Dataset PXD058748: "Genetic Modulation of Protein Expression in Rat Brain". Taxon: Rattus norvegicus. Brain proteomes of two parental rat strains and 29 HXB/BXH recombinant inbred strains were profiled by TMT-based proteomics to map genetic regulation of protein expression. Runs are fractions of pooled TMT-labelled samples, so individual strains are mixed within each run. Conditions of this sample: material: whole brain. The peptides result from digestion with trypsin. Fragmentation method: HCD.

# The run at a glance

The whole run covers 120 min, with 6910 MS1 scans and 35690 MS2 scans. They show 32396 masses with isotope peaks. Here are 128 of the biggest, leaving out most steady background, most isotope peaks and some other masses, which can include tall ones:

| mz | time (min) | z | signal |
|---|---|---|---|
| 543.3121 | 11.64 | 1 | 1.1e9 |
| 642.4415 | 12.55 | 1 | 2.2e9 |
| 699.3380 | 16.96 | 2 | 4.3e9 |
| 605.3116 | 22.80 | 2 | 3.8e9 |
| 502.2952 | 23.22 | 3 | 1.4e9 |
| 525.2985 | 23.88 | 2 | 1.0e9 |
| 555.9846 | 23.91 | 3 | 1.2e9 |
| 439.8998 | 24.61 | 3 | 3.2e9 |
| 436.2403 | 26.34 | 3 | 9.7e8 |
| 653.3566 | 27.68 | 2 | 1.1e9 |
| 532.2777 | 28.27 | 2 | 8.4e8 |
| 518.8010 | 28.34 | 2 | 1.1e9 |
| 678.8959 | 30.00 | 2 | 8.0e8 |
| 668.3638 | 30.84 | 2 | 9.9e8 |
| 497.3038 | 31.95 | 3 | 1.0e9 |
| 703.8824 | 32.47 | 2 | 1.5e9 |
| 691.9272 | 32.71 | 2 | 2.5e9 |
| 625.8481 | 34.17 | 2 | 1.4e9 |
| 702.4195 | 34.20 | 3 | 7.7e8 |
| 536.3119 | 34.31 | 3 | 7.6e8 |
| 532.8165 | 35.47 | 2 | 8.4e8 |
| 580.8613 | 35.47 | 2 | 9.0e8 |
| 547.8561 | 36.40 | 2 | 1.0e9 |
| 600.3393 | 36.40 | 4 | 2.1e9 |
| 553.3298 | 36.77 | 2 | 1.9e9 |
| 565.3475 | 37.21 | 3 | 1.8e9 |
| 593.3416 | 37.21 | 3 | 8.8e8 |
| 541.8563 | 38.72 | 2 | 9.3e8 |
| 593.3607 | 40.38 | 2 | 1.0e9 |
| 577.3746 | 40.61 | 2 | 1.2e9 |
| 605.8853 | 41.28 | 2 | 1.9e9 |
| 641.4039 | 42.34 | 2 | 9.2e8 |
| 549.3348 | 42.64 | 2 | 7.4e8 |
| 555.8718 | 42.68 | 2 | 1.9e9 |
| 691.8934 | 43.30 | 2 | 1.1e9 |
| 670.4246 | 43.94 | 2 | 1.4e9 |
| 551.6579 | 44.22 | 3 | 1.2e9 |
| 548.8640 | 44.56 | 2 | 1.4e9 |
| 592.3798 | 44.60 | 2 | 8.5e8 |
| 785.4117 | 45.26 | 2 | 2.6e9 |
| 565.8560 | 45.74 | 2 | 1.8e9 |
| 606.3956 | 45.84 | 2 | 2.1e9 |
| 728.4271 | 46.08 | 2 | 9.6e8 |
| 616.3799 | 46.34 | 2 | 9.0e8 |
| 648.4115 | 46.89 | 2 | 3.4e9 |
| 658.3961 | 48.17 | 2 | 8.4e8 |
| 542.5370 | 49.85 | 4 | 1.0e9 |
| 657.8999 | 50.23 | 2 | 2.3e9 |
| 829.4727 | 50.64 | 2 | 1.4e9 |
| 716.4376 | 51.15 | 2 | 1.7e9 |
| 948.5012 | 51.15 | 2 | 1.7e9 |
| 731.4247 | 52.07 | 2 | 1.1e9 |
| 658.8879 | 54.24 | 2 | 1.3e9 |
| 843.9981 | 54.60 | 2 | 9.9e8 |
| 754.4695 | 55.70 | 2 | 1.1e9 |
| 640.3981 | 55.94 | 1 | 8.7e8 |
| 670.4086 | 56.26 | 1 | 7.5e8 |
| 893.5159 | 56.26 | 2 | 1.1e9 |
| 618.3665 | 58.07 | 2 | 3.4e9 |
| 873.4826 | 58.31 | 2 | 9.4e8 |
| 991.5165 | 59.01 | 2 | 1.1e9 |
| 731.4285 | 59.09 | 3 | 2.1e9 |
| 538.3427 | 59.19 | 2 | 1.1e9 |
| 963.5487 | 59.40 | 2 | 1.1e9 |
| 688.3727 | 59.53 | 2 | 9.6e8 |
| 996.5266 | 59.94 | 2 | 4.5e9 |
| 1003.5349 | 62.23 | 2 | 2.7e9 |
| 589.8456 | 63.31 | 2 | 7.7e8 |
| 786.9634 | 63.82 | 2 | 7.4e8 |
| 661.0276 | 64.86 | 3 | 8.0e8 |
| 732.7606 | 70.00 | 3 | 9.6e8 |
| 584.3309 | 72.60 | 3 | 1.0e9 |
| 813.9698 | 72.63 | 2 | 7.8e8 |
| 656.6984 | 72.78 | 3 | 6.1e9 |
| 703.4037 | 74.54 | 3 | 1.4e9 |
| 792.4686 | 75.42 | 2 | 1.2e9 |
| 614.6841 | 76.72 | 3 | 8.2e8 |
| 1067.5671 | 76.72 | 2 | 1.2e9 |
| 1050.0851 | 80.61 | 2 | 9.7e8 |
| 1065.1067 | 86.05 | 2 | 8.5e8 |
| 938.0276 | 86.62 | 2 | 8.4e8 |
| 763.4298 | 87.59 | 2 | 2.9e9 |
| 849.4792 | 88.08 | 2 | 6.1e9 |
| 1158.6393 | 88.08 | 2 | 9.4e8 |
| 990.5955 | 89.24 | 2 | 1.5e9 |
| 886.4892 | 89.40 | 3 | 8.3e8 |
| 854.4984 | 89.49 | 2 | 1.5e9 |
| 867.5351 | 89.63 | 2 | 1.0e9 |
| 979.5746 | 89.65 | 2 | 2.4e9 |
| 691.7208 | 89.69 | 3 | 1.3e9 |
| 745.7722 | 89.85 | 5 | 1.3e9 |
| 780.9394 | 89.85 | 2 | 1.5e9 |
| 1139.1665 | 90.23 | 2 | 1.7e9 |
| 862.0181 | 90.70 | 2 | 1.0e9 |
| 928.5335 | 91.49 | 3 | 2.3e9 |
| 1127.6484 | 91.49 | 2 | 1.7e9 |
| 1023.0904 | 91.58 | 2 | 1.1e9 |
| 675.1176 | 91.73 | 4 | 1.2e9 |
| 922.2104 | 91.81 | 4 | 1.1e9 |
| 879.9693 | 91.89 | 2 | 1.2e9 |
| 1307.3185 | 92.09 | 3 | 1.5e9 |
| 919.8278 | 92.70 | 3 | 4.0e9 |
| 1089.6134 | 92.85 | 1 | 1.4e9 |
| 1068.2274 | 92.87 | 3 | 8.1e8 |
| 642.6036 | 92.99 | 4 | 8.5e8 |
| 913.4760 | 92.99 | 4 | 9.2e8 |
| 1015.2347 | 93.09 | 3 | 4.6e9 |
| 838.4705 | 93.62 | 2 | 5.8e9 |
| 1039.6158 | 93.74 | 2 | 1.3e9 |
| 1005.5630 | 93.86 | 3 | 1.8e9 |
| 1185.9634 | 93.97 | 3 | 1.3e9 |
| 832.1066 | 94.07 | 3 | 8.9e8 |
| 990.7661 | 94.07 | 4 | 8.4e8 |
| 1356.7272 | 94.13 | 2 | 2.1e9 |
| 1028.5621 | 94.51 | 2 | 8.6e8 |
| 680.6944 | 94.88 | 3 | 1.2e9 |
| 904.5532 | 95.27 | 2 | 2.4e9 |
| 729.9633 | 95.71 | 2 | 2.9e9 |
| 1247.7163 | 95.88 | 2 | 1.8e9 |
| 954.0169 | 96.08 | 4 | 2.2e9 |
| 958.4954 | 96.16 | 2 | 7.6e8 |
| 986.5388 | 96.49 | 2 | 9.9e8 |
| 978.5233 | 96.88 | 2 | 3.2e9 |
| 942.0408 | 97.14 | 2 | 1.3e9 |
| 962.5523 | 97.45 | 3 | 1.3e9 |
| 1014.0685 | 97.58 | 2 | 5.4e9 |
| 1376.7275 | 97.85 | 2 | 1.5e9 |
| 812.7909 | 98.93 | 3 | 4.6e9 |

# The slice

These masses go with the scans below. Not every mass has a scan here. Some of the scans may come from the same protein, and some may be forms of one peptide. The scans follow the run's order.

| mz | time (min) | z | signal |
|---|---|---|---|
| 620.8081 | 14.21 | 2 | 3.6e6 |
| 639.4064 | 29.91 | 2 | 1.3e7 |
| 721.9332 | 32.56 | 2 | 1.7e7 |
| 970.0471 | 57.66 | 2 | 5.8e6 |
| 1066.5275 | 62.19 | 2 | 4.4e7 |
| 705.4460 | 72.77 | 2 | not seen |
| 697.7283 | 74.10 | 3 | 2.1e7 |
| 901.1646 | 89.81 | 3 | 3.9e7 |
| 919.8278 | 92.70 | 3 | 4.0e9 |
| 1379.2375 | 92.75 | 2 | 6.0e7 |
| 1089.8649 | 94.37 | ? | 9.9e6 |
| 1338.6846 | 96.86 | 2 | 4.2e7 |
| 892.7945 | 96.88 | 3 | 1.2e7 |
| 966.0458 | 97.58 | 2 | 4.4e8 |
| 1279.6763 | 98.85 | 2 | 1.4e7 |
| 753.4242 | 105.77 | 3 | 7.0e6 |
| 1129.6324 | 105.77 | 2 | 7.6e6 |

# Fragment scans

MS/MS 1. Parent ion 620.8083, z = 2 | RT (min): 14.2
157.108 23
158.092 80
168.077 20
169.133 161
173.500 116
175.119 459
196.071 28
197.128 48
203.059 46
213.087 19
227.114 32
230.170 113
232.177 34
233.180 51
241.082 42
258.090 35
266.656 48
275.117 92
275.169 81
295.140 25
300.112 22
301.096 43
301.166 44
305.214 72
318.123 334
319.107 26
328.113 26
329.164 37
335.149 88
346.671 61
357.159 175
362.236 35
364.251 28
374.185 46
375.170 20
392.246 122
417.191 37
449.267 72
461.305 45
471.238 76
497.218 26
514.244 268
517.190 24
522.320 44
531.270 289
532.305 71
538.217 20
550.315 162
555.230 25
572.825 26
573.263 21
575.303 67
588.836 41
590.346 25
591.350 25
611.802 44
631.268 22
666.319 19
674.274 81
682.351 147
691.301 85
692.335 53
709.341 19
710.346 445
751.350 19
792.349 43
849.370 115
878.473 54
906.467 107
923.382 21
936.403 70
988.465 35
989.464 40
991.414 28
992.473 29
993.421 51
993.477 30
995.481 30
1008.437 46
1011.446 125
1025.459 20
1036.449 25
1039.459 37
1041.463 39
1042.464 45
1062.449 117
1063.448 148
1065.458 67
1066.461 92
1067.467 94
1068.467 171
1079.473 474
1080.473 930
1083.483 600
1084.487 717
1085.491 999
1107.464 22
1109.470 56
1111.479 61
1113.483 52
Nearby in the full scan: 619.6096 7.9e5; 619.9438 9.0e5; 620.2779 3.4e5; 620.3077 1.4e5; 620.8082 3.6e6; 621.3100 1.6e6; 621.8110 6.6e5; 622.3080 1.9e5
Interpretation: [+304.2071]-SGTC[+57.0215]PVC[+57.0215]R [very high, 99%]
Interpreted peaks:
- y1, 175.119
- b4, 710.346
- y2-NH3, 318.123
- y4, 531.270
- y4-NH3, 514.244
- C[+57.0215]PV internal, 357.159
- b3, 550.315
- a4, 682.351
- b1, 392.246
- y7, 849.370
- b6, 906.467
- y2, 335.149
- y5, 691.301
- y5-NH3, 674.274
- y1-NH3, 158.092
- cleaved tag, 305.214
- b2, 449.267
- b3-H2O, 532.305
- a6, 878.473
- b4-H2O, 692.335
- a3, 522.320
- p-H2O(2+), 611.802
- y6, 792.349
- GTC[+57.0215]-H2O internal, 301.096
- y3-NH3, 417.191
- a1, 364.251
- GTC[+57.0215] internal, 319.107
- C[+57.0215]PVC[+57.0215] internal, 517.190
- y1-H2O, 157.108

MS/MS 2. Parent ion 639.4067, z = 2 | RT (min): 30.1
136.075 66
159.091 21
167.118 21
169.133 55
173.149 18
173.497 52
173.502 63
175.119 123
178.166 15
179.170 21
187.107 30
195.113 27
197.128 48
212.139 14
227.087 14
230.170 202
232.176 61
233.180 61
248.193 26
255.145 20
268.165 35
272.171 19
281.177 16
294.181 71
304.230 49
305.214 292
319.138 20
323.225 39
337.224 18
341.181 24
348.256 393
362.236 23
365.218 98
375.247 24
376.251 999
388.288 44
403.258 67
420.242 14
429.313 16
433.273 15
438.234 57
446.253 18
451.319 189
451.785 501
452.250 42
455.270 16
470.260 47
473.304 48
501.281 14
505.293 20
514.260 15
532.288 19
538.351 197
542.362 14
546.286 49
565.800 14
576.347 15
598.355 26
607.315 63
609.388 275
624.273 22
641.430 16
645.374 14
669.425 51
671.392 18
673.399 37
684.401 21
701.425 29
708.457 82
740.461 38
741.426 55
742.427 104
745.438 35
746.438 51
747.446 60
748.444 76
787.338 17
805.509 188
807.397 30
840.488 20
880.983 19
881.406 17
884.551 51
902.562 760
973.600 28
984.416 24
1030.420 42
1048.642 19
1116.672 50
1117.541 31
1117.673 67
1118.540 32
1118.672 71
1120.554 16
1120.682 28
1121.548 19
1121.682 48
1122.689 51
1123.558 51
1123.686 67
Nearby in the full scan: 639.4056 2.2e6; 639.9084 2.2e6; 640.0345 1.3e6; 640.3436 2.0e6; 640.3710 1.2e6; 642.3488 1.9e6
Interpretation: [+304.2071]-APPVASK[+304.2071] [high, 85%]
Interpreted peaks:
- b1, 376.251
- y6, 902.562
- y6(2+), 451.785
- a1, 348.256
- cleaved tag, 305.214
- y3, 609.388
- y2, 538.351
- y1, 451.319
- y5, 805.509
- PPVA internal, 365.218
- y4, 708.457
- PPV internal, 294.181
- y5(2+), 403.258
- PV-CO internal, 169.133
- y6-H2O, 884.551
- b4, 669.425
- b2, 473.304
- PV internal, 197.128
- PPVAS internal, 452.250
- b5, 740.461
- PVA internal, 268.165
- PP internal, 195.113
- PP-CO internal, 167.118
- a4, 641.430
- a3, 542.362

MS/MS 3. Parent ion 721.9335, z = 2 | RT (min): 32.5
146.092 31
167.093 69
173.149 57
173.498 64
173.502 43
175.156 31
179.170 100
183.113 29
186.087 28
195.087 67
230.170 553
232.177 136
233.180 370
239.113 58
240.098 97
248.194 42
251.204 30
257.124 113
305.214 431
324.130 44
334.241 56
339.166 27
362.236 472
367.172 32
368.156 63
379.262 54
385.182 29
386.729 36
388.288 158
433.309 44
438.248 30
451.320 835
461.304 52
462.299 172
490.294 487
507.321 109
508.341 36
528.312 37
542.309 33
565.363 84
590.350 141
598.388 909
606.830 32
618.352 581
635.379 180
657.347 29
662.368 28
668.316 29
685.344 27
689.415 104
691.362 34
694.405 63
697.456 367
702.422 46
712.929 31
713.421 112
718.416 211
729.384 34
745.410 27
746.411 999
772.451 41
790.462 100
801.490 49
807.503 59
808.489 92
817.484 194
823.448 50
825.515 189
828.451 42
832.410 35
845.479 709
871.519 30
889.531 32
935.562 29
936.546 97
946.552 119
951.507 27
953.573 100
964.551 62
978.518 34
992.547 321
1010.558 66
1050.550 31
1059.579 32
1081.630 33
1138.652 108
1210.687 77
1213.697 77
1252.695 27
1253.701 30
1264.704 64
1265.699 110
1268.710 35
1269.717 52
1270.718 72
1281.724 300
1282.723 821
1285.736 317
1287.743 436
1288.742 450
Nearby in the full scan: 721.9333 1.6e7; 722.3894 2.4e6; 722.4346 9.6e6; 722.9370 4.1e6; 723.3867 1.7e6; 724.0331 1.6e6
Interpretation: [+304.2071]-GQQQVFK[+304.2071] [very high, 99%]
Interpreted peaks:
- b4, 746.411
- y2, 598.388
- y1, 451.320
- b5, 845.479
- b3, 618.352
- b2, 490.294
- b1, 362.236
- cleaved tag, 305.214
- y3, 697.456
- b6, 992.547
- a4, 718.416
- a5, 817.484
- y4, 825.515
- a2, 462.299
- QQ internal, 257.124
- p-NH3(2+), 713.421
- y5, 953.573
- y5-NH3, 936.546
- y4-NH3, 808.489
- a6, 964.551
- y4-H2O, 807.503
- a1, 334.241
- y1-H2O, 433.309
- b5-NH3, 828.451
- b4-NH3, 729.384
- y6, 1081.630
- p-H2O(2+), 712.929
- QQQ internal, 385.182
Probably co-isolated: [+304.2071]-GVEVTVGHEQEEGGK[+304.2071] (3+, m/z 721.72): b2 461.304, y2 508.341, y3 565.363, b3 590.350, b4 689.415, y4 694.405, b5 790.462, y5 823.448, b6 889.531, b7 946.552, y6 951.507

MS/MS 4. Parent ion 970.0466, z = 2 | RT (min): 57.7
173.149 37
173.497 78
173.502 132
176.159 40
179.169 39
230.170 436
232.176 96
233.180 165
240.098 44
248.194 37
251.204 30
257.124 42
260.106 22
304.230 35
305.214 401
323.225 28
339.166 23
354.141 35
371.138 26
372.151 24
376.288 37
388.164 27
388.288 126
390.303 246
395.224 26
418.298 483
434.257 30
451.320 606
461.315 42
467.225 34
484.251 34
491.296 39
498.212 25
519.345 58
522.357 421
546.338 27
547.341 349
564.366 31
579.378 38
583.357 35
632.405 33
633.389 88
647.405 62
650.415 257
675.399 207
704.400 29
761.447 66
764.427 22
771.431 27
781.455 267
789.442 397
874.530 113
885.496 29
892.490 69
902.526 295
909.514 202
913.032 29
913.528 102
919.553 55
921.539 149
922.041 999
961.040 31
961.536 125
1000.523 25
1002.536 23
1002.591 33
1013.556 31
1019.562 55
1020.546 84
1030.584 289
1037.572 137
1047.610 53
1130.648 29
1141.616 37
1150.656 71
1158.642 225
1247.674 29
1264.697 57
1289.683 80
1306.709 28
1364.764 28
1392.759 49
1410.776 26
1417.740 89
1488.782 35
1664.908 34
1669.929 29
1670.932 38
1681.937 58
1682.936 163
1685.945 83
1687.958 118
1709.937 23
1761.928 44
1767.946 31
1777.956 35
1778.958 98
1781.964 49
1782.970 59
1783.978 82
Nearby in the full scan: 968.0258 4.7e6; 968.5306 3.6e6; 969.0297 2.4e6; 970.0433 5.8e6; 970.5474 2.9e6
Interpretation: [+304.2071]-LEQNLQQMQAK[+304.2071] [very high, 99%]
Interpreted peaks:
- y1, 451.320
- b1, 418.298
- y2, 522.357
- cleaved tag, 305.214
- b4, 789.442
- b2, 547.341
- b5, 902.526
- b6, 1030.584
- y4, 781.455
- y3, 650.415
- a1, 390.303
- b7, 1158.642
- b3, 675.399
- y5, 909.514
- y6, 1037.572
- p-NH3(2+), 961.536
- a5, 874.530
- b9, 1417.740
- y3-NH3, 633.389
- y6-NH3, 1020.546
- b8, 1289.683
- y7, 1150.656
- y5-NH3, 892.490
- a4, 761.447
- a3, 647.405
- a2, 519.345
- y8, 1264.697
- y9, 1392.759
- QQ internal, 257.124
- b7-NH3, 1141.616
- EQN-H2O internal, 354.141
- b10, 1488.782
- QNLQ internal, 484.251
- a6, 1002.591
- y3-H2O, 632.405
- p-H2O(2+), 961.040
- b6-NH3, 1013.556
- y8-NH3, 1247.674
- a7, 1130.648
- b5-NH3, 885.496
- QQM internal, 388.164
- b4-H2O, 771.431
- EQN internal, 372.151
- QM internal, 260.106
- y4-NH3, 764.427

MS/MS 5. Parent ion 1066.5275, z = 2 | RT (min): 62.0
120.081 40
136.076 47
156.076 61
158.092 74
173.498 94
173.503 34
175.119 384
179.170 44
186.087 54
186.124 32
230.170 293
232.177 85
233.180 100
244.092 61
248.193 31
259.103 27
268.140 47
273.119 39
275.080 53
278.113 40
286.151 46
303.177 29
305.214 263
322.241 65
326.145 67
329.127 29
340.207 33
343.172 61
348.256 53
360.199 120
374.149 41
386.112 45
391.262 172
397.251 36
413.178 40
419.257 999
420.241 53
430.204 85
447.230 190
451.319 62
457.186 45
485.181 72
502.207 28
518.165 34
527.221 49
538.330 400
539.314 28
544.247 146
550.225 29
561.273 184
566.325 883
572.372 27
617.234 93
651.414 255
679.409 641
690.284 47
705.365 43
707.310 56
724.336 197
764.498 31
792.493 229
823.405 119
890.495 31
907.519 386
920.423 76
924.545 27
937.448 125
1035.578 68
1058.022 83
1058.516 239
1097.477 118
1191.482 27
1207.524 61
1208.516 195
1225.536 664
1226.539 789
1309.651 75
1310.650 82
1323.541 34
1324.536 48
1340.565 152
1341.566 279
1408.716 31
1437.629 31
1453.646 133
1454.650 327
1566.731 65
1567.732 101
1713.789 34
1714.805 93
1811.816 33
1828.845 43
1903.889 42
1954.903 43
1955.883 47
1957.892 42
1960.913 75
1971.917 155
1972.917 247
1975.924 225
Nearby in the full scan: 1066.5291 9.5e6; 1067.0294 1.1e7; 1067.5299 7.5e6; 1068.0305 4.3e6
Interpretation: [+304.2071]-NFILDQC[+57.0215]NVYNSGQR [very high, 99%]
Interpreted peaks:
- b1, 419.257
- b2, 566.325
- y10+i, 1226.539
- y10, 1225.536
- b3, 679.409
- a2, 538.330
- b5, 907.519
- y1, 175.119
- cleaved tag, 305.214
- a3, 651.414
- b4, 792.493
- y6, 724.336
- y10-NH3, 1208.516
- y4, 447.230
- y5, 561.273
- a1, 391.262
- y11, 1340.565
- y5-NH3, 544.247
- y12, 1453.646
- y8, 937.448
- y3, 360.199
- y7, 823.405
- y9, 1097.477
- y13+i, 1567.732
- y4-NH3, 430.204
- p-NH3(2+), 1058.022
- b8+i, 1310.650
- y8-NH3, 920.423
- b8, 1309.651
- y1-NH3, 158.092
- b6, 1035.578
- y13, 1566.731
- DQ internal, 244.092
- y10-H2O, 1207.524
- y3-NH3, 343.172
- y6-NH3, 707.310
- GQ internal, 186.087
- C[+57.0215]N internal, 275.080
- y11-NH3+i, 1324.536
- immonium Y, 136.076
- y2-NH3, 286.151
- C[+57.0215]NV internal, 374.149
- immonium F, 120.081
- YN internal, 278.113
- SGQ internal, 273.119
- y11-NH3, 1323.541
- DQC[+57.0215]N internal, 518.165
- y14, 1713.789
- b9, 1408.716
- a4, 764.498
- b5-NH3, 890.495
- y2, 303.177
- QC[+57.0215]NV internal, 502.207
- NSG internal, 259.103

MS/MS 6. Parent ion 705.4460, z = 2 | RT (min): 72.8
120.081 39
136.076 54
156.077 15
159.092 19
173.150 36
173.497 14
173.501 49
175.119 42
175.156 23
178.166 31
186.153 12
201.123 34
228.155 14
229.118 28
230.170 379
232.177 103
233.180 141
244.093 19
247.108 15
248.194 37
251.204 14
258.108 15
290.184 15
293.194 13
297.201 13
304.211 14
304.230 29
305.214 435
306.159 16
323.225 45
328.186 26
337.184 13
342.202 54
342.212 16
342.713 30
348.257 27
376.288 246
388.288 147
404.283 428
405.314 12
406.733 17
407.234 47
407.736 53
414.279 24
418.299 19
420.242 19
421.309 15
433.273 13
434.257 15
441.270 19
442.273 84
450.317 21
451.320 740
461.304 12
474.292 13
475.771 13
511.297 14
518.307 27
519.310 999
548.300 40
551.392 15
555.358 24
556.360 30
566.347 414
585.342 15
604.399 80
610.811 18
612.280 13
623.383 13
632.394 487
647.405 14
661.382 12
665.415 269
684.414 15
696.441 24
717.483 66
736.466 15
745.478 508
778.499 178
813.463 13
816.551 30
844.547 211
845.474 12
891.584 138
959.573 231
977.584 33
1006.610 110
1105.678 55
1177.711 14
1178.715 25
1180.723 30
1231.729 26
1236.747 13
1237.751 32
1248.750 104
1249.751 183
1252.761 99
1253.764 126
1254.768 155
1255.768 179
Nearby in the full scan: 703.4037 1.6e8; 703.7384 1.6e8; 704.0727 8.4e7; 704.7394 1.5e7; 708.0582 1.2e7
Interpretation: [+304.2071]-VDILVDK[+304.2071] [very high, 98%]
Interpreted peaks:
- b2, 519.310
- y1, 451.320
- b4, 745.478
- b3, 632.394
- cleaved tag, 305.214
- b1, 404.283
- y2, 566.347
- y3, 665.415
- a1, 376.288
- b6, 959.573
- b5, 844.547
- y4, 778.499
- y5, 891.584
- y6, 1006.610
- a3, 604.399
- a4, 717.483
- DIL internal, 342.202
- DI-CO internal, 201.123
- a5, 816.551
- DI internal, 229.118
- LVD internal, 328.186
- p-H2O(2+), 696.441
- DILV internal, 441.270
- y3-H2O, 647.405

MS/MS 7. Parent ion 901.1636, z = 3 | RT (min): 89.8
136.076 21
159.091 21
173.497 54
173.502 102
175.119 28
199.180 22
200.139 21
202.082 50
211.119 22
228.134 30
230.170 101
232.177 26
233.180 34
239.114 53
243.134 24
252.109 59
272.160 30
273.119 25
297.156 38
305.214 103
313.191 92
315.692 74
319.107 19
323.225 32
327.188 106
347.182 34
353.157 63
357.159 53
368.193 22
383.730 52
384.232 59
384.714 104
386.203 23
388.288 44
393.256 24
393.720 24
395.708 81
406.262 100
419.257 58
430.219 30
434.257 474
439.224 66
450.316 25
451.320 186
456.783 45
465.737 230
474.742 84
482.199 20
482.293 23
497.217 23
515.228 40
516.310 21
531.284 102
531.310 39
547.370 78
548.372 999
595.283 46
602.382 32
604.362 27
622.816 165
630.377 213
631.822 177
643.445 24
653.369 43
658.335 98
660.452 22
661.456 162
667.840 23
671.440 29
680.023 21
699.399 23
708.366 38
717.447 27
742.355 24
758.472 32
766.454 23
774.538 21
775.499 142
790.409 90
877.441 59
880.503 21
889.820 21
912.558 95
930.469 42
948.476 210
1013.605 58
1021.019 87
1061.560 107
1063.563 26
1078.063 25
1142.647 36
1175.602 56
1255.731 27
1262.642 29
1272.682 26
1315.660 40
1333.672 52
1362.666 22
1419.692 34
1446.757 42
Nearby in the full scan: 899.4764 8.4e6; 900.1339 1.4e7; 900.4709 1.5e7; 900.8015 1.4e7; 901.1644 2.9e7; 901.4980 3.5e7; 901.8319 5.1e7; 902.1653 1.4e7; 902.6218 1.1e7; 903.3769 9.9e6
Interpretation: [+304.2071]-EPVC[+57.0215]SALNSAILETHNLPK[+304.2071] [very high, 99%]
Interpreted peaks:
- y2, 548.372
- b1, 434.257
- b3, 630.377
- b6, 948.476
- y1, 451.320
- y3, 661.456
- y4, 775.499
- b7, 1061.560
- cleaved tag, 305.214
- a1, 406.262
- y5, 912.558
- b4, 790.409
- b16(2+), 1021.019
- THN internal, 353.157
- HN internal, 252.109
- b5, 877.441
- y6, 1013.605
- b8, 1175.602
- PVC[+57.0215] internal, 357.159
- TH internal, 239.114
- b10, 1333.672
- NS internal, 202.082
- y5(2+), 456.783
- b11, 1446.757
- b6-H2O, 930.469
- PVC[+57.0215]SA internal, 515.228
- b10-H2O, 1315.660
- b2, 531.310
- y7, 1142.647
- a3, 602.382
- y4-NH3, 758.472
- LN internal, 228.134
- SAL internal, 272.160
- b9, 1262.642
- y8, 1255.731
- NSA internal, 273.119
- LE internal, 243.134
- y3-H2O, 643.445
- SALN internal, 386.203
- TH-CO internal, 211.119
- LN-CO internal, 200.139
- ETHN internal, 482.199
- C[+57.0215]SA internal, 319.107

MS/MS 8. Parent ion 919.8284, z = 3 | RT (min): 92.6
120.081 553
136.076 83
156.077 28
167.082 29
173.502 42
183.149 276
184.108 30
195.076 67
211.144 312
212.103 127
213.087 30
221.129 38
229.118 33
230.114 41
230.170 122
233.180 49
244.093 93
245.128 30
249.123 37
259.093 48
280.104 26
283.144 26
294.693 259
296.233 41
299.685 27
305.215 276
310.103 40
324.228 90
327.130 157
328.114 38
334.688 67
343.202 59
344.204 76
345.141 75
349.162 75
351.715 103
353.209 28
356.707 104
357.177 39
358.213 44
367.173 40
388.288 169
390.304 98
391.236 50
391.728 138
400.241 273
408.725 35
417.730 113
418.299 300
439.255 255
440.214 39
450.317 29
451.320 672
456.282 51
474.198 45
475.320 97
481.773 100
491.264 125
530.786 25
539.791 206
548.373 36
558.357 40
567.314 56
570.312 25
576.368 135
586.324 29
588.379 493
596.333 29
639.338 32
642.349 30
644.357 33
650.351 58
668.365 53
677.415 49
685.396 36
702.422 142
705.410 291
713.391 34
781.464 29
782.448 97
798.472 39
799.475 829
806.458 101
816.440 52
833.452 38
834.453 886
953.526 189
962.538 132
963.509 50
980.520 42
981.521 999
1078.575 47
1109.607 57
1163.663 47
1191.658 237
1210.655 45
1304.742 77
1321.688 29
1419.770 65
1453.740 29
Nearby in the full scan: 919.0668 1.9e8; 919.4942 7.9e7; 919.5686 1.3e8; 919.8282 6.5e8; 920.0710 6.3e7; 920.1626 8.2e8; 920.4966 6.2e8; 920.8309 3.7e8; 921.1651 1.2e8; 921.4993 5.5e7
Interpretation: [+304.2071]-LGTEEFPLIDQTFYPNHK[+304.2071] [very high, 99%]
Interpreted peaks:
- b6, 981.521
- b5, 834.453
- y4, 799.475
- y1, 451.320
- immonium F, 120.081
- y2, 588.379
- PL internal, 211.144
- b1, 418.299
- b4, 705.410
- PL-CO internal, 183.149
- cleaved tag, 305.215
- y4(2+), 400.241
- y2(2+), 294.693
- PLID internal, 439.255
- b8, 1191.658
- a6, 953.526
- DQT-H2O internal, 327.130
- y3, 702.422
- y4-NH3(2+), 391.728
- b3, 576.368
- y5, 962.538
- PN internal, 212.103
- y3(2+), 351.715
- a5, 806.458
- y5(2+), 481.773
- a1, 390.304
- b2, 475.320
- y4-NH3, 782.448
- DQ internal, 244.093
- PLI internal, 324.228
- immonium Y, 136.076
- b9, 1304.742
- PNH internal, 349.162
- DQT internal, 345.141
- b10, 1419.770
- y3-NH3(2+), 343.202
- y6, 1109.607
- PLIDQ internal, 567.314
- PLIDQT internal, 668.365
- b5-H2O, 816.440
- b6-H2O, 963.509
- a4, 677.415
- EE internal, 259.093
- b7, 1078.575
- a8, 1163.663
- y7, 1210.655
- FPL internal, 358.213
- QT internal, 230.114
- b3-H2O, 558.357
- IDQ internal, 357.177
- TF-CO internal, 221.129
- TF internal, 249.123
- a3, 548.373
- y3-NH3, 685.396
- ID internal, 229.118
- PN-CO internal, 184.108
- FP internal, 245.128
- y8-NH3, 1321.688
- y9, 1453.740
- y4-H2O, 781.464

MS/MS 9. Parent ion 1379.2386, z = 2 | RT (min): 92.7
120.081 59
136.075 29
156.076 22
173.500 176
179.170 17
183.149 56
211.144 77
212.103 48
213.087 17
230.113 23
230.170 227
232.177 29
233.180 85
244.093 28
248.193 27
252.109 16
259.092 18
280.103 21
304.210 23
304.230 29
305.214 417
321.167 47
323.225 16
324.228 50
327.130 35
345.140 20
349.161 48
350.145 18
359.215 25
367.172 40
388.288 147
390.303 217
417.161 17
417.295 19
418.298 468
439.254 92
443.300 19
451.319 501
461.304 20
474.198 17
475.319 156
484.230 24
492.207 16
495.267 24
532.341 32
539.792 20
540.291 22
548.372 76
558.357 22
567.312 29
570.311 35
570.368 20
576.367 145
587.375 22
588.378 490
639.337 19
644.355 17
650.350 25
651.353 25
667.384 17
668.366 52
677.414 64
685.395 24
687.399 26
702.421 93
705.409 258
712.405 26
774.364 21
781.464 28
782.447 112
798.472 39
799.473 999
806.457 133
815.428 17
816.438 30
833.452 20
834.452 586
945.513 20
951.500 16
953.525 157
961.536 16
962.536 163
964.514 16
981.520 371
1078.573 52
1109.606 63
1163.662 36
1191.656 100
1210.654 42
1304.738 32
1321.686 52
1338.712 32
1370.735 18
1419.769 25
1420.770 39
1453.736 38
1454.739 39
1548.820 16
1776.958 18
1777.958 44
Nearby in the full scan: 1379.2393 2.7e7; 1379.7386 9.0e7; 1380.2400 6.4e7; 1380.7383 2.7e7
The same neutral mass as scan 8, at another charge and at about the same time. Shared peaks include that scan's y1, y2, y3, y4, y5, y6, y7 and y9.
Interpretation: [+304.2071]-LGTEEFPLIDQTFYPNHK[+304.2071] [very high, 99%]
Interpreted peaks:
- y4, 799.473
- b5, 834.452
- y1, 451.319
- y2, 588.378
- b1, 418.298
- cleaved tag, 305.214
- b6, 981.520
- b4, 705.409
- a1, 390.303
- y5, 962.536
- a6, 953.525
- b2, 475.319
- b3, 576.367
- a5, 806.457
- y4-NH3, 782.447
- b8, 1191.656
- y3, 702.421
- PLID internal, 439.254
- PL internal, 211.144
- a3, 548.372
- a4, 677.414
- y6, 1109.606
- immonium F, 120.081
- PL-CO internal, 183.149
- b7, 1078.573
- y8-NH3, 1321.686
- PLI internal, 324.228
- PNH internal, 349.161
- PN internal, 212.103
- y7, 1210.654
- y9+i, 1454.739
- b10+i, 1420.770
- y9, 1453.736
- a8, 1163.662
- DQT-H2O internal, 327.130
- y8, 1338.712
- b9, 1304.738
- b5-H2O, 816.438
- PLIDQ internal, 567.312
- immonium Y, 136.075
- y4-H2O, 781.464
- DQ internal, 244.093
- b4-H2O, 687.399
- b10, 1419.769
- y3-NH3, 685.395
- QT internal, 230.113
- b3-H2O, 558.357
- y2-H2O, 570.368
- DQT internal, 345.140
- y5-NH3, 945.513
- y12, 1776.958
- p-NH3(2+), 1370.735
- EE internal, 259.092
- GTEE internal, 417.161
- DQTF internal, 492.207
- NH internal, 252.109
- y10-H2O, 1548.820

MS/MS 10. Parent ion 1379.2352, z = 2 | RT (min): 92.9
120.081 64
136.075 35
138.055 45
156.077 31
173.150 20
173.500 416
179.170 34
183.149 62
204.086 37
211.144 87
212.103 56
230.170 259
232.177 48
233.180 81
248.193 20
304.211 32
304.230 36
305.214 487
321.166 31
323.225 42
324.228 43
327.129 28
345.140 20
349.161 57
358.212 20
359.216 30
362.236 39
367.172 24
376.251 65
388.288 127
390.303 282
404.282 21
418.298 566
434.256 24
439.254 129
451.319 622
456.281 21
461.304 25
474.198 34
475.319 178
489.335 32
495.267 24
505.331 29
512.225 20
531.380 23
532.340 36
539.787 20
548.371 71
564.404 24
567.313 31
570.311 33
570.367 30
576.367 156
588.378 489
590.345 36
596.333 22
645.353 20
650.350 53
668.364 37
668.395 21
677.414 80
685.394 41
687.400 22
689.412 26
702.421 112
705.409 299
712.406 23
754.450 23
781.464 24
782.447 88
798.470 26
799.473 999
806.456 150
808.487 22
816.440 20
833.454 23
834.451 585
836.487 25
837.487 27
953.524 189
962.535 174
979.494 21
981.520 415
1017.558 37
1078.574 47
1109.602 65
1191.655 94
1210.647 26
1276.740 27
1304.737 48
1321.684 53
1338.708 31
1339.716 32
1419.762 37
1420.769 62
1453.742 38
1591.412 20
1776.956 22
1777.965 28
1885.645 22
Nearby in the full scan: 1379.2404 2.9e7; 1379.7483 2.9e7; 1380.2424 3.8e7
Same precursor as scan 9 and at about the same time. Recurring here: scan 9's y3, y4, y5, y6, y7, y8, y9 and y12.
Interpretation: [+304.2071]-LGTEEFPLIDQTFYPNHK[+304.2071] [very high, 99%]
Interpreted peaks:
- y4, 799.473
- y1, 451.319
- b5, 834.451
- b1, 418.298
- y2, 588.378
- cleaved tag, 305.214
- b6, 981.520
- b4, 705.409
- a1, 390.303
- a6, 953.524
- b2, 475.319
- y5, 962.535
- b3, 576.367
- a5, 806.456
- PLID internal, 439.254
- y3, 702.421
- b8, 1191.655
- y4-NH3, 782.447
- PL internal, 211.144
- a4, 677.414
- a3, 548.371
- y6, 1109.602
- immonium F, 120.081
- PL-CO internal, 183.149
- b10+i, 1420.769
- PNH internal, 349.161
- PN internal, 212.103
- y8-NH3, 1321.684
- b9, 1304.737
- b7, 1078.574
- PLI internal, 324.228
- y3-NH3, 685.394
- y9, 1453.742
- b10, 1419.762
- PLIDQT internal, 668.364
- immonium Y, 136.075
- y8+i, 1339.716
- PLIDQ internal, 567.313
- y8, 1338.708
- y2-H2O, 570.367
- DQT-H2O internal, 327.129
- y12+i, 1777.965
- a9, 1276.740
- y7, 1210.647
- y4-H2O, 781.464
- y12, 1776.956
- b4-H2O, 687.400
- YPNH internal, 512.225
- DQT internal, 345.140
- b5-H2O, 816.440
- FPL internal, 358.212

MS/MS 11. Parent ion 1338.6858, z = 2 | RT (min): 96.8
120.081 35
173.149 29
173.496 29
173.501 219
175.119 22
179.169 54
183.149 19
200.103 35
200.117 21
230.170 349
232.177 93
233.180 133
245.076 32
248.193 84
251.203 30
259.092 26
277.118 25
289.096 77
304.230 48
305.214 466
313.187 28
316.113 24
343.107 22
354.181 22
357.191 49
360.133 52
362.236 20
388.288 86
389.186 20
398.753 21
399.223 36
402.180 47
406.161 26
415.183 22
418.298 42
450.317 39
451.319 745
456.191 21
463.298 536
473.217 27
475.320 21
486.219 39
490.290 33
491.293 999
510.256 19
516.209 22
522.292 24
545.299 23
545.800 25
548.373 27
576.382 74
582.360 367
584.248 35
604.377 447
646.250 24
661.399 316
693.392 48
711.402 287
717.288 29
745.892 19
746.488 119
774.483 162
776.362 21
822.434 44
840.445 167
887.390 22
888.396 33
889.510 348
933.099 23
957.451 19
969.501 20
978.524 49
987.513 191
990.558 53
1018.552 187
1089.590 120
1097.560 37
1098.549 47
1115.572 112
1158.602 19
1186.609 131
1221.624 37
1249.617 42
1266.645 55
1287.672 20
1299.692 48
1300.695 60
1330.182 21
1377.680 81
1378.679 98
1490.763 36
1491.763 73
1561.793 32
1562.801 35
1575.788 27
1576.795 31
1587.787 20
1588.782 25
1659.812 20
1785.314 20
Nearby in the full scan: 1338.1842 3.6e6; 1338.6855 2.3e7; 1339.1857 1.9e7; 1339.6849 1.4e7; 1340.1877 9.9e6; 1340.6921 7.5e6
Interpretation: [+304.2071]-WLGLDEAC[+57.0215]QLAQFEEMK[+304.2071] [very high, 99%]
Interpreted peaks:
- b1, 491.293
- y1, 451.319
- a1, 463.298
- cleaved tag, 305.214
- b2, 604.377
- y2, 582.360
- b5, 889.510
- b3, 661.399
- y3, 711.402
- y5, 987.513
- b6, 1018.552
- y4, 840.445
- b4, 774.483
- y7, 1186.609
- b7, 1089.590
- a4, 746.488
- y6, 1115.572
- b9+i, 1378.679
- b9, 1377.680
- C[+57.0215]Q internal, 289.096
- a2, 576.382
- y8+i, 1300.695
- a6, 990.558
- AC[+57.0215]Q internal, 360.133
- y3-H2O, 693.392
- y8, 1299.692
- C[+57.0215]QL internal, 402.180
- y6-NH3, 1098.549
- y4-H2O, 822.434
- b8, 1249.617
- a8, 1221.624
- y6-H2O, 1097.560
- b10, 1490.763
- LGLD internal, 399.223
- AQ internal, 200.103
- b11+i, 1562.801
- immonium F, 120.081
- b11, 1561.793
- DE internal, 245.076
- QLA internal, 313.187
- AC[+57.0215]QL internal, 473.217
- FEE internal, 406.161
- EE internal, 259.092
- FE internal, 277.118
- y10+i, 1588.782
- DEA internal, 316.113
- GLDE internal, 415.183
- p-NH3(2+), 1330.182
- y5-H2O, 969.501
- y10, 1587.787

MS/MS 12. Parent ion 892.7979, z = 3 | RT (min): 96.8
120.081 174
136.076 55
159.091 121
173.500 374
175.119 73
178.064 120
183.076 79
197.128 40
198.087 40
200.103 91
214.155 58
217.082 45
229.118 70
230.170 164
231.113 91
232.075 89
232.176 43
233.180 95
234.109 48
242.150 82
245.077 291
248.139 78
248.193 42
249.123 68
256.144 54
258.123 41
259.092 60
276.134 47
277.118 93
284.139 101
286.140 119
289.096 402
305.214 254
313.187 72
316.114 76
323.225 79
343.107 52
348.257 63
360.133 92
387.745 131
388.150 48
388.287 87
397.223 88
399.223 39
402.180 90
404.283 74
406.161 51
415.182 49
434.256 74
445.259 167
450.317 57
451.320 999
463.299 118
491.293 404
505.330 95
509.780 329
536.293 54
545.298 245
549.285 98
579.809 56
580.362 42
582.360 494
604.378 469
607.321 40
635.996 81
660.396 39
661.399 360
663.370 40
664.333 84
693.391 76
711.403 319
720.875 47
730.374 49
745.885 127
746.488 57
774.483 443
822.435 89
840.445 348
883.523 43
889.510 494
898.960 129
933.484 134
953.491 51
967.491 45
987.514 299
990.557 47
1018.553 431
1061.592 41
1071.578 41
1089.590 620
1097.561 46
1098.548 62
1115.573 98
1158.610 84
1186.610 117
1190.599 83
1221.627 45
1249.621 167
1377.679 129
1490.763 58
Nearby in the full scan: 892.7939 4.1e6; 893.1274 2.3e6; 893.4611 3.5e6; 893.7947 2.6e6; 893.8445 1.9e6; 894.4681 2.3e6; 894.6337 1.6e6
Same neutral mass as scan 11, in a different charge state and at about the same time. Shared peaks include that scan's b10, y1, y2, y3, y4, y5, y6 and y7.
Interpretation: [+304.2071]-WLGLDEAC[+57.0215]QLAQFEEMK[+304.2071] [high, 90%]
Interpreted peaks:
- y1, 451.320
- b7, 1089.590
- y2, 582.360
- b5, 889.510
- b2, 604.378
- b4, 774.483
- b6, 1018.553
- b1, 491.293
- C[+57.0215]Q internal, 289.096
- b3, 661.399
- y4, 840.445
- y3, 711.403
- y5, 987.514
- DE internal, 245.077
- cleaved tag, 305.214
- immonium F, 120.081
- b8, 1249.621
- b9, 1377.679
- immonium W, 159.091
- GLD internal, 286.140
- a1, 463.299
- y7, 1186.610
- y6, 1115.573
- y6-H2O(2+), 549.285
- FE internal, 277.118
- AC[+57.0215]Q internal, 360.133
- AQ internal, 200.103
- C[+57.0215]QL internal, 402.180
- AC[+57.0215] internal, 232.075
- y4-H2O, 822.435
- QL internal, 242.150
- QF-CO internal, 248.139
- DEA internal, 316.114
- y3-H2O, 693.391
- QLA internal, 313.187
- LD internal, 229.118
- FE-CO internal, 249.123
- y6-NH3, 1098.548
- EE internal, 259.092
- b10, 1490.763
- QL-CO internal, 214.155
- a4, 746.488
- FEE internal, 406.161
- GLDE internal, 415.182
- FEE-H2O internal, 388.150
- QF internal, 276.134
- a6, 990.557
- y6-H2O, 1097.561
- DE-CO internal, 217.082
- a8, 1221.627
- a7, 1061.592
- b7-H2O, 1071.578
- LGLD internal, 399.223

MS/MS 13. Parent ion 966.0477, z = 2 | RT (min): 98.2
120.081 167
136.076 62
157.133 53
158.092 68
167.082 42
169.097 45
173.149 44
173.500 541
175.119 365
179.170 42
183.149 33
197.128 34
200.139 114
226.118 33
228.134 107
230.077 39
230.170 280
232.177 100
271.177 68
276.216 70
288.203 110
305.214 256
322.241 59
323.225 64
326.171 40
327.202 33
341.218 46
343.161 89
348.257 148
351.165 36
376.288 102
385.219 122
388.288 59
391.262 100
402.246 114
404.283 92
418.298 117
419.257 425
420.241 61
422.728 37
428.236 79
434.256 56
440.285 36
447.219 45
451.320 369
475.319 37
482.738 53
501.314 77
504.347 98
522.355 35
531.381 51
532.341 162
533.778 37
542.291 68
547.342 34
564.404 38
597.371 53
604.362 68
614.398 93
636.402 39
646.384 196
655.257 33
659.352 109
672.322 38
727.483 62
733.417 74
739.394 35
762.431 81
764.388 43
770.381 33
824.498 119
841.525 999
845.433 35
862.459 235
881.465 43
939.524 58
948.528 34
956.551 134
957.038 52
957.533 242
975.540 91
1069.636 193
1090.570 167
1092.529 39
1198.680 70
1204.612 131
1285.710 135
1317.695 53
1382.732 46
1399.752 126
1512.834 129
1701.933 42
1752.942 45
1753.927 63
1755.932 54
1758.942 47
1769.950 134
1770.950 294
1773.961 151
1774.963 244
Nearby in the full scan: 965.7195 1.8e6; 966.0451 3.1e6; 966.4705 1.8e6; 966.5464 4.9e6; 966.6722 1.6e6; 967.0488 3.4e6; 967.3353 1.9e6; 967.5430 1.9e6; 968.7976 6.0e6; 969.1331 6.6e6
Interpretation: [+304.2071]-NLNSEIDNILVNLR [very high, 99%]
Interpreted peaks:
- y7, 841.525
- b1, 419.257
- y1, 175.119
- cleaved tag, 305.214
- p-NH3(2+), 957.533
- b5, 862.459
- b3, 646.384
- y9, 1069.636
- b7, 1090.570
- b2, 532.341
- y11, 1285.710
- y8, 956.551
- b8, 1204.612
- y13, 1512.834
- y12, 1399.752
- y3-NH3, 385.219
- y7-NH3, 824.498
- y3, 402.246
- LN-CO internal, 200.139
- y2, 288.203
- LN internal, 228.134
- a1, 391.262
- a2, 504.347
- y5, 614.398
- b6, 975.540
- IDN internal, 343.161
- y4, 501.314
- b4, 733.417
- y10, 1198.680
- y1-NH3, 158.092
- y2-NH3, 271.177
- y6, 727.483
- y8-NH3, 939.524
- b9, 1317.695
- y5-NH3, 597.371
- p-H2O(2+), 957.038
- NIL internal, 341.218
- y12-NH3, 1382.732
- DN internal, 230.077
- NILV internal, 440.285
- b5-NH3, 845.433
- LVN internal, 327.202

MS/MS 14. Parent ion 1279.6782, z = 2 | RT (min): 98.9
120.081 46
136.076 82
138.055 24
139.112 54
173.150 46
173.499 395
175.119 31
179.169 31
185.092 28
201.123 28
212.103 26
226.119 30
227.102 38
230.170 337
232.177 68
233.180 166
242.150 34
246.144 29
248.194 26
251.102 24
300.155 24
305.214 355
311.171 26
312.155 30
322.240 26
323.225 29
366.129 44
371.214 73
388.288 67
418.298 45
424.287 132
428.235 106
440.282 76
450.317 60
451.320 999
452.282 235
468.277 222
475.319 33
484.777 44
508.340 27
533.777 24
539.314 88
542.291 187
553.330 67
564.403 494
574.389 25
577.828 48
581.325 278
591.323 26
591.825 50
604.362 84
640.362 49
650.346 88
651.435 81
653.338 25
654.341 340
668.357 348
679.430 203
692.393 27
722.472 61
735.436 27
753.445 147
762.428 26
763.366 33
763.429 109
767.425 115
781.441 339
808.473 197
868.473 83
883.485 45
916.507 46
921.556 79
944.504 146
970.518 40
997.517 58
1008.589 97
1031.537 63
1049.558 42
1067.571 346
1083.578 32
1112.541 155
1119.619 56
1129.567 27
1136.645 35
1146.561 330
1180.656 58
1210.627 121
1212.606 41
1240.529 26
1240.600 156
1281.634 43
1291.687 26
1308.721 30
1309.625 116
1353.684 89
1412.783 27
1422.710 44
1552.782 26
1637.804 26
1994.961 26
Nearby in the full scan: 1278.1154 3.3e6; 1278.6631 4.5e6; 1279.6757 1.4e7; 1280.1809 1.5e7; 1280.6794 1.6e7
Interpretation: [+304.2071]-FESIYSDYLQSIEDIK[+304.2071] [very high, 99%]
Interpreted peaks:
- y1, 451.320
- y2, 564.403
- cleaved tag, 305.214
- b3, 668.357
- b4, 781.441
- b7, 1146.561
- b2, 581.325
- b1, 452.282
- y3, 679.430
- y4, 808.473
- a4, 753.445
- b5, 944.504
- a1, 424.287
- b8, 1309.625
- b4-H2O, 763.429
- y6, 1008.589
- b3-H2O, 650.346
- immonium Y, 136.076
- y5, 921.556
- a2, 553.330
- b6, 1031.537
- y7-NH3, 1119.619
- a3, 640.362
- a5, 916.507
- immonium F, 120.081
- b9, 1422.710
- YSD internal, 366.129
- a8, 1281.634
- y7, 1136.645
- LQ internal, 242.150
- SI internal, 201.123
- y9, 1412.783
- b14, 1994.961
- b11, 1637.804
- YS internal, 251.102

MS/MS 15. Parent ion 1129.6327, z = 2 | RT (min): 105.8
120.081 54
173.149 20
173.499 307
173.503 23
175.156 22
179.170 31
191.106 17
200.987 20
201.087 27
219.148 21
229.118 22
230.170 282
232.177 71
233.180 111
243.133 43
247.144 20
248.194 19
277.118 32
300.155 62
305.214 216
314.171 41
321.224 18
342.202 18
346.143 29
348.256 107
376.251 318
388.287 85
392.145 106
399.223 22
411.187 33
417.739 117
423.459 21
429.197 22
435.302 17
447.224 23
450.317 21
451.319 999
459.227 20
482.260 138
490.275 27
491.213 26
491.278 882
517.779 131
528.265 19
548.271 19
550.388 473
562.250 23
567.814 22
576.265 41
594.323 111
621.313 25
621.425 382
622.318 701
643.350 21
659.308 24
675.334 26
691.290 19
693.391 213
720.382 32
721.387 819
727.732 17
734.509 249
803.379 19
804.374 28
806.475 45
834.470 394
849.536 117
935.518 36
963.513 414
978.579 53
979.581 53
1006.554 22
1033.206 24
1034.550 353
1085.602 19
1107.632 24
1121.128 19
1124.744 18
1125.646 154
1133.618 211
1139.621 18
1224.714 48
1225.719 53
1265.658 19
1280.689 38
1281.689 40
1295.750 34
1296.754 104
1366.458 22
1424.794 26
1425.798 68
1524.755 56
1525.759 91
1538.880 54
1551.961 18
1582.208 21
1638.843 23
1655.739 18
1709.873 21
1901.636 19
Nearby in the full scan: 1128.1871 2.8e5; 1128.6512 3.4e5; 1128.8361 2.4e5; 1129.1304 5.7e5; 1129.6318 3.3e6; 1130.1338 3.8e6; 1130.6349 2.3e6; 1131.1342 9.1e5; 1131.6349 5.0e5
Interpretation: [+304.2071]-ADMVIEAVFEDLAVK[+304.2071] [very high, 99%]
Interpreted peaks:
- y1, 451.319
- b2, 491.278
- b4, 721.387
- b3, 622.318
- y2, 550.388
- b6, 963.513
- b5, 834.470
- y3, 621.425
- b7, 1034.550
- b1, 376.251
- y4, 734.509
- cleaved tag, 305.214
- a4, 693.391
- b8, 1133.618
- y7, 1125.646
- y5, 849.536
- a3, 594.323
- a1, 348.256
- FED internal, 392.145
- b11+i, 1525.759
- EAV internal, 300.155
- b11, 1524.755
- immonium F, 120.081
- y6+i, 979.581
- y8+i, 1225.719
- y6, 978.579
- y8, 1224.714
- a5, 806.475
- IE internal, 243.133
- IEA internal, 314.171
- b9+i, 1281.689
- b9, 1280.689
- a6, 935.518
- y9, 1295.750
- FE internal, 277.118
- DMV internal, 346.143
- EA internal, 201.087
- y10, 1424.794
- VFED internal, 491.213
- y7-H2O, 1107.632
- EAVF internal, 447.224
- a7, 1006.554
- EDLA internal, 429.197
- DL internal, 229.118
- DLAV internal, 399.223
- VF-CO internal, 219.148
- VF internal, 247.144
- DMVI internal, 459.227
- p-NH3(2+), 1121.128
- VIE internal, 342.202

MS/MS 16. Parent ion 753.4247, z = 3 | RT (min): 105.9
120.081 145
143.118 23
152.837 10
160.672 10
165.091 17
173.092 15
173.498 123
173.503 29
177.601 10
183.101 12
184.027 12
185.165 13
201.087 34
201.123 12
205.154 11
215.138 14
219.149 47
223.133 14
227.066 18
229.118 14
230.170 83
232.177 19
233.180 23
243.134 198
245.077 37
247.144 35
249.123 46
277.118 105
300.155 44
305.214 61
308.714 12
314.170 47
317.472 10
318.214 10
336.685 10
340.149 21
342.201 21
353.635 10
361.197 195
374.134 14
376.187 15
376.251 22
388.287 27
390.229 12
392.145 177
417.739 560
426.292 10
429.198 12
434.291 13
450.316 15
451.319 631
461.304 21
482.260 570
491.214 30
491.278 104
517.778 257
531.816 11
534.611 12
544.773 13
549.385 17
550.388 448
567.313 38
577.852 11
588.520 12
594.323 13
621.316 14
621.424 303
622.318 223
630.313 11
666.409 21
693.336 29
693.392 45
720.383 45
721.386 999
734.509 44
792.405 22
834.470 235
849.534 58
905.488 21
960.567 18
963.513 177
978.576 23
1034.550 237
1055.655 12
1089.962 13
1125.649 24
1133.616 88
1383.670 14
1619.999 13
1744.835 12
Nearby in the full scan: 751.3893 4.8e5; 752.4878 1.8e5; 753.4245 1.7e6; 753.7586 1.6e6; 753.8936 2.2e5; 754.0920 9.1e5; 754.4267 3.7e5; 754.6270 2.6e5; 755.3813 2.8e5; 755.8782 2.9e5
Same neutral mass as scan 15, in a different charge state and at about the same time. Shared peaks include scan 15's b8, y1, y2, y3, y4, y5, y6 and y7.
Interpretation: [+304.2071]-ADMVIEAVFEDLAVK[+304.2071] [very high, 99%]
Interpreted peaks:
- b4, 721.386
- y1, 451.319
- y2, 550.388
- y3, 621.424
- b7, 1034.550
- b5, 834.470
- b3, 622.318
- IE internal, 243.134
- FED internal, 392.145
- b6, 963.513
- immonium F, 120.081
- FE internal, 277.118
- b2, 491.278
- b8, 1133.616
- cleaved tag, 305.214
- y5, 849.534
- VF-CO internal, 219.149
- IEA internal, 314.170
- FE-CO internal, 249.123
- a4, 693.392
- EAV internal, 300.155
- y4, 734.509
- ED internal, 245.077
- VF internal, 247.144
- EA internal, 201.087
- VFED internal, 491.214
- y7, 1125.649
- y6, 978.576
- b1, 376.251
- VIE internal, 342.201
- ED-H2O internal, 227.066
- y6-H2O, 960.567
- EA-CO internal, 173.092
- VFE internal, 376.187
- FED-H2O internal, 374.134
- IE-CO internal, 215.138
- DL internal, 229.118
- y1-NH3, 434.291
- a3, 594.323
- DL-CO internal, 201.123
- EDLA internal, 429.198

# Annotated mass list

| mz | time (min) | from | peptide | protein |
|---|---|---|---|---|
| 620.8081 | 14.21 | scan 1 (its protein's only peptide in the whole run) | [+304.2071]-SGTC[+57.0215]PVC[+57.0215]R | Pja2 (rests on one peptide) |
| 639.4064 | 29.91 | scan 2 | [+304.2071]-APPVASK[+304.2071] | Epb41l1 (or a close relative) |
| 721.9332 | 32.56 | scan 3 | [+304.2071]-GQQQVFK[+304.2071] | Hadha |
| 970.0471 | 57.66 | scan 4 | [+304.2071]-LEQNLQQMQAK[+304.2071] | Tpr |
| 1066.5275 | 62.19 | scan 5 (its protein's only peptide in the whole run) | [+304.2071]-NFILDQC[+57.0215]NVYNSGQR | Hnrnpul2 (rests on one peptide) |
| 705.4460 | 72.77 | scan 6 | [+304.2071]-VDILVDK[+304.2071] | Epb41l1 (or a close relative) |
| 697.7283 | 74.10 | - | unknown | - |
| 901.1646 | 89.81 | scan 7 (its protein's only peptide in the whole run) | [+304.2071]-EPVC[+57.0215]SALNSAILETHNLPK[+304.2071] | Ranbp9 (rests on one peptide) |
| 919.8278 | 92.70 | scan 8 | [+304.2071]-LGTEEFPLIDQTFYPNHK[+304.2071] | Syn1 |
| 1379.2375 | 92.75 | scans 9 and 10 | [+304.2071]-LGTEEFPLIDQTFYPNHK[+304.2071] | Syn1 |
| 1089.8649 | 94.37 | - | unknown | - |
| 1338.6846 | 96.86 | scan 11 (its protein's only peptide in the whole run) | [+304.2071]-WLGLDEAC[+57.0215]QLAQFEEMK[+304.2071] | Nudt2 (rests on one peptide) |
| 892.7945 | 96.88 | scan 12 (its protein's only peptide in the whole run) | [+304.2071]-WLGLDEAC[+57.0215]QLAQFEEMK[+304.2071] | Nudt2 (rests on one peptide) |
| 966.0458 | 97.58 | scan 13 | [+304.2071]-NLNSEIDNILVNLR | Hadha |
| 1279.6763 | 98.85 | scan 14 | [+304.2071]-FESIYSDYLQSIEDIK[+304.2071] | Rb1cc1 |
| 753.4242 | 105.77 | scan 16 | [+304.2071]-ADMVIEAVFEDLAVK[+304.2071] | Hadha |
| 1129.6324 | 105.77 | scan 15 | [+304.2071]-ADMVIEAVFEDLAVK[+304.2071] | Hadha |

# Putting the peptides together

- Scans 2 and 6: 2 peptides of Isoform L of Band 4.1-like protein 1 (Epb41l1, Q9WTP0-2). These scans cover residues 636-642 and 1049-1055 of its 1551 residues. Each could also come from a close relative.
- Scans 3, 13, 15 and 16: 3 peptides of Trifunctional enzyme subunit alpha, mitochondrial (Hadha, Q64428). These scans cover residues 400-406, 441-455 and 647-660 of its 763 residues.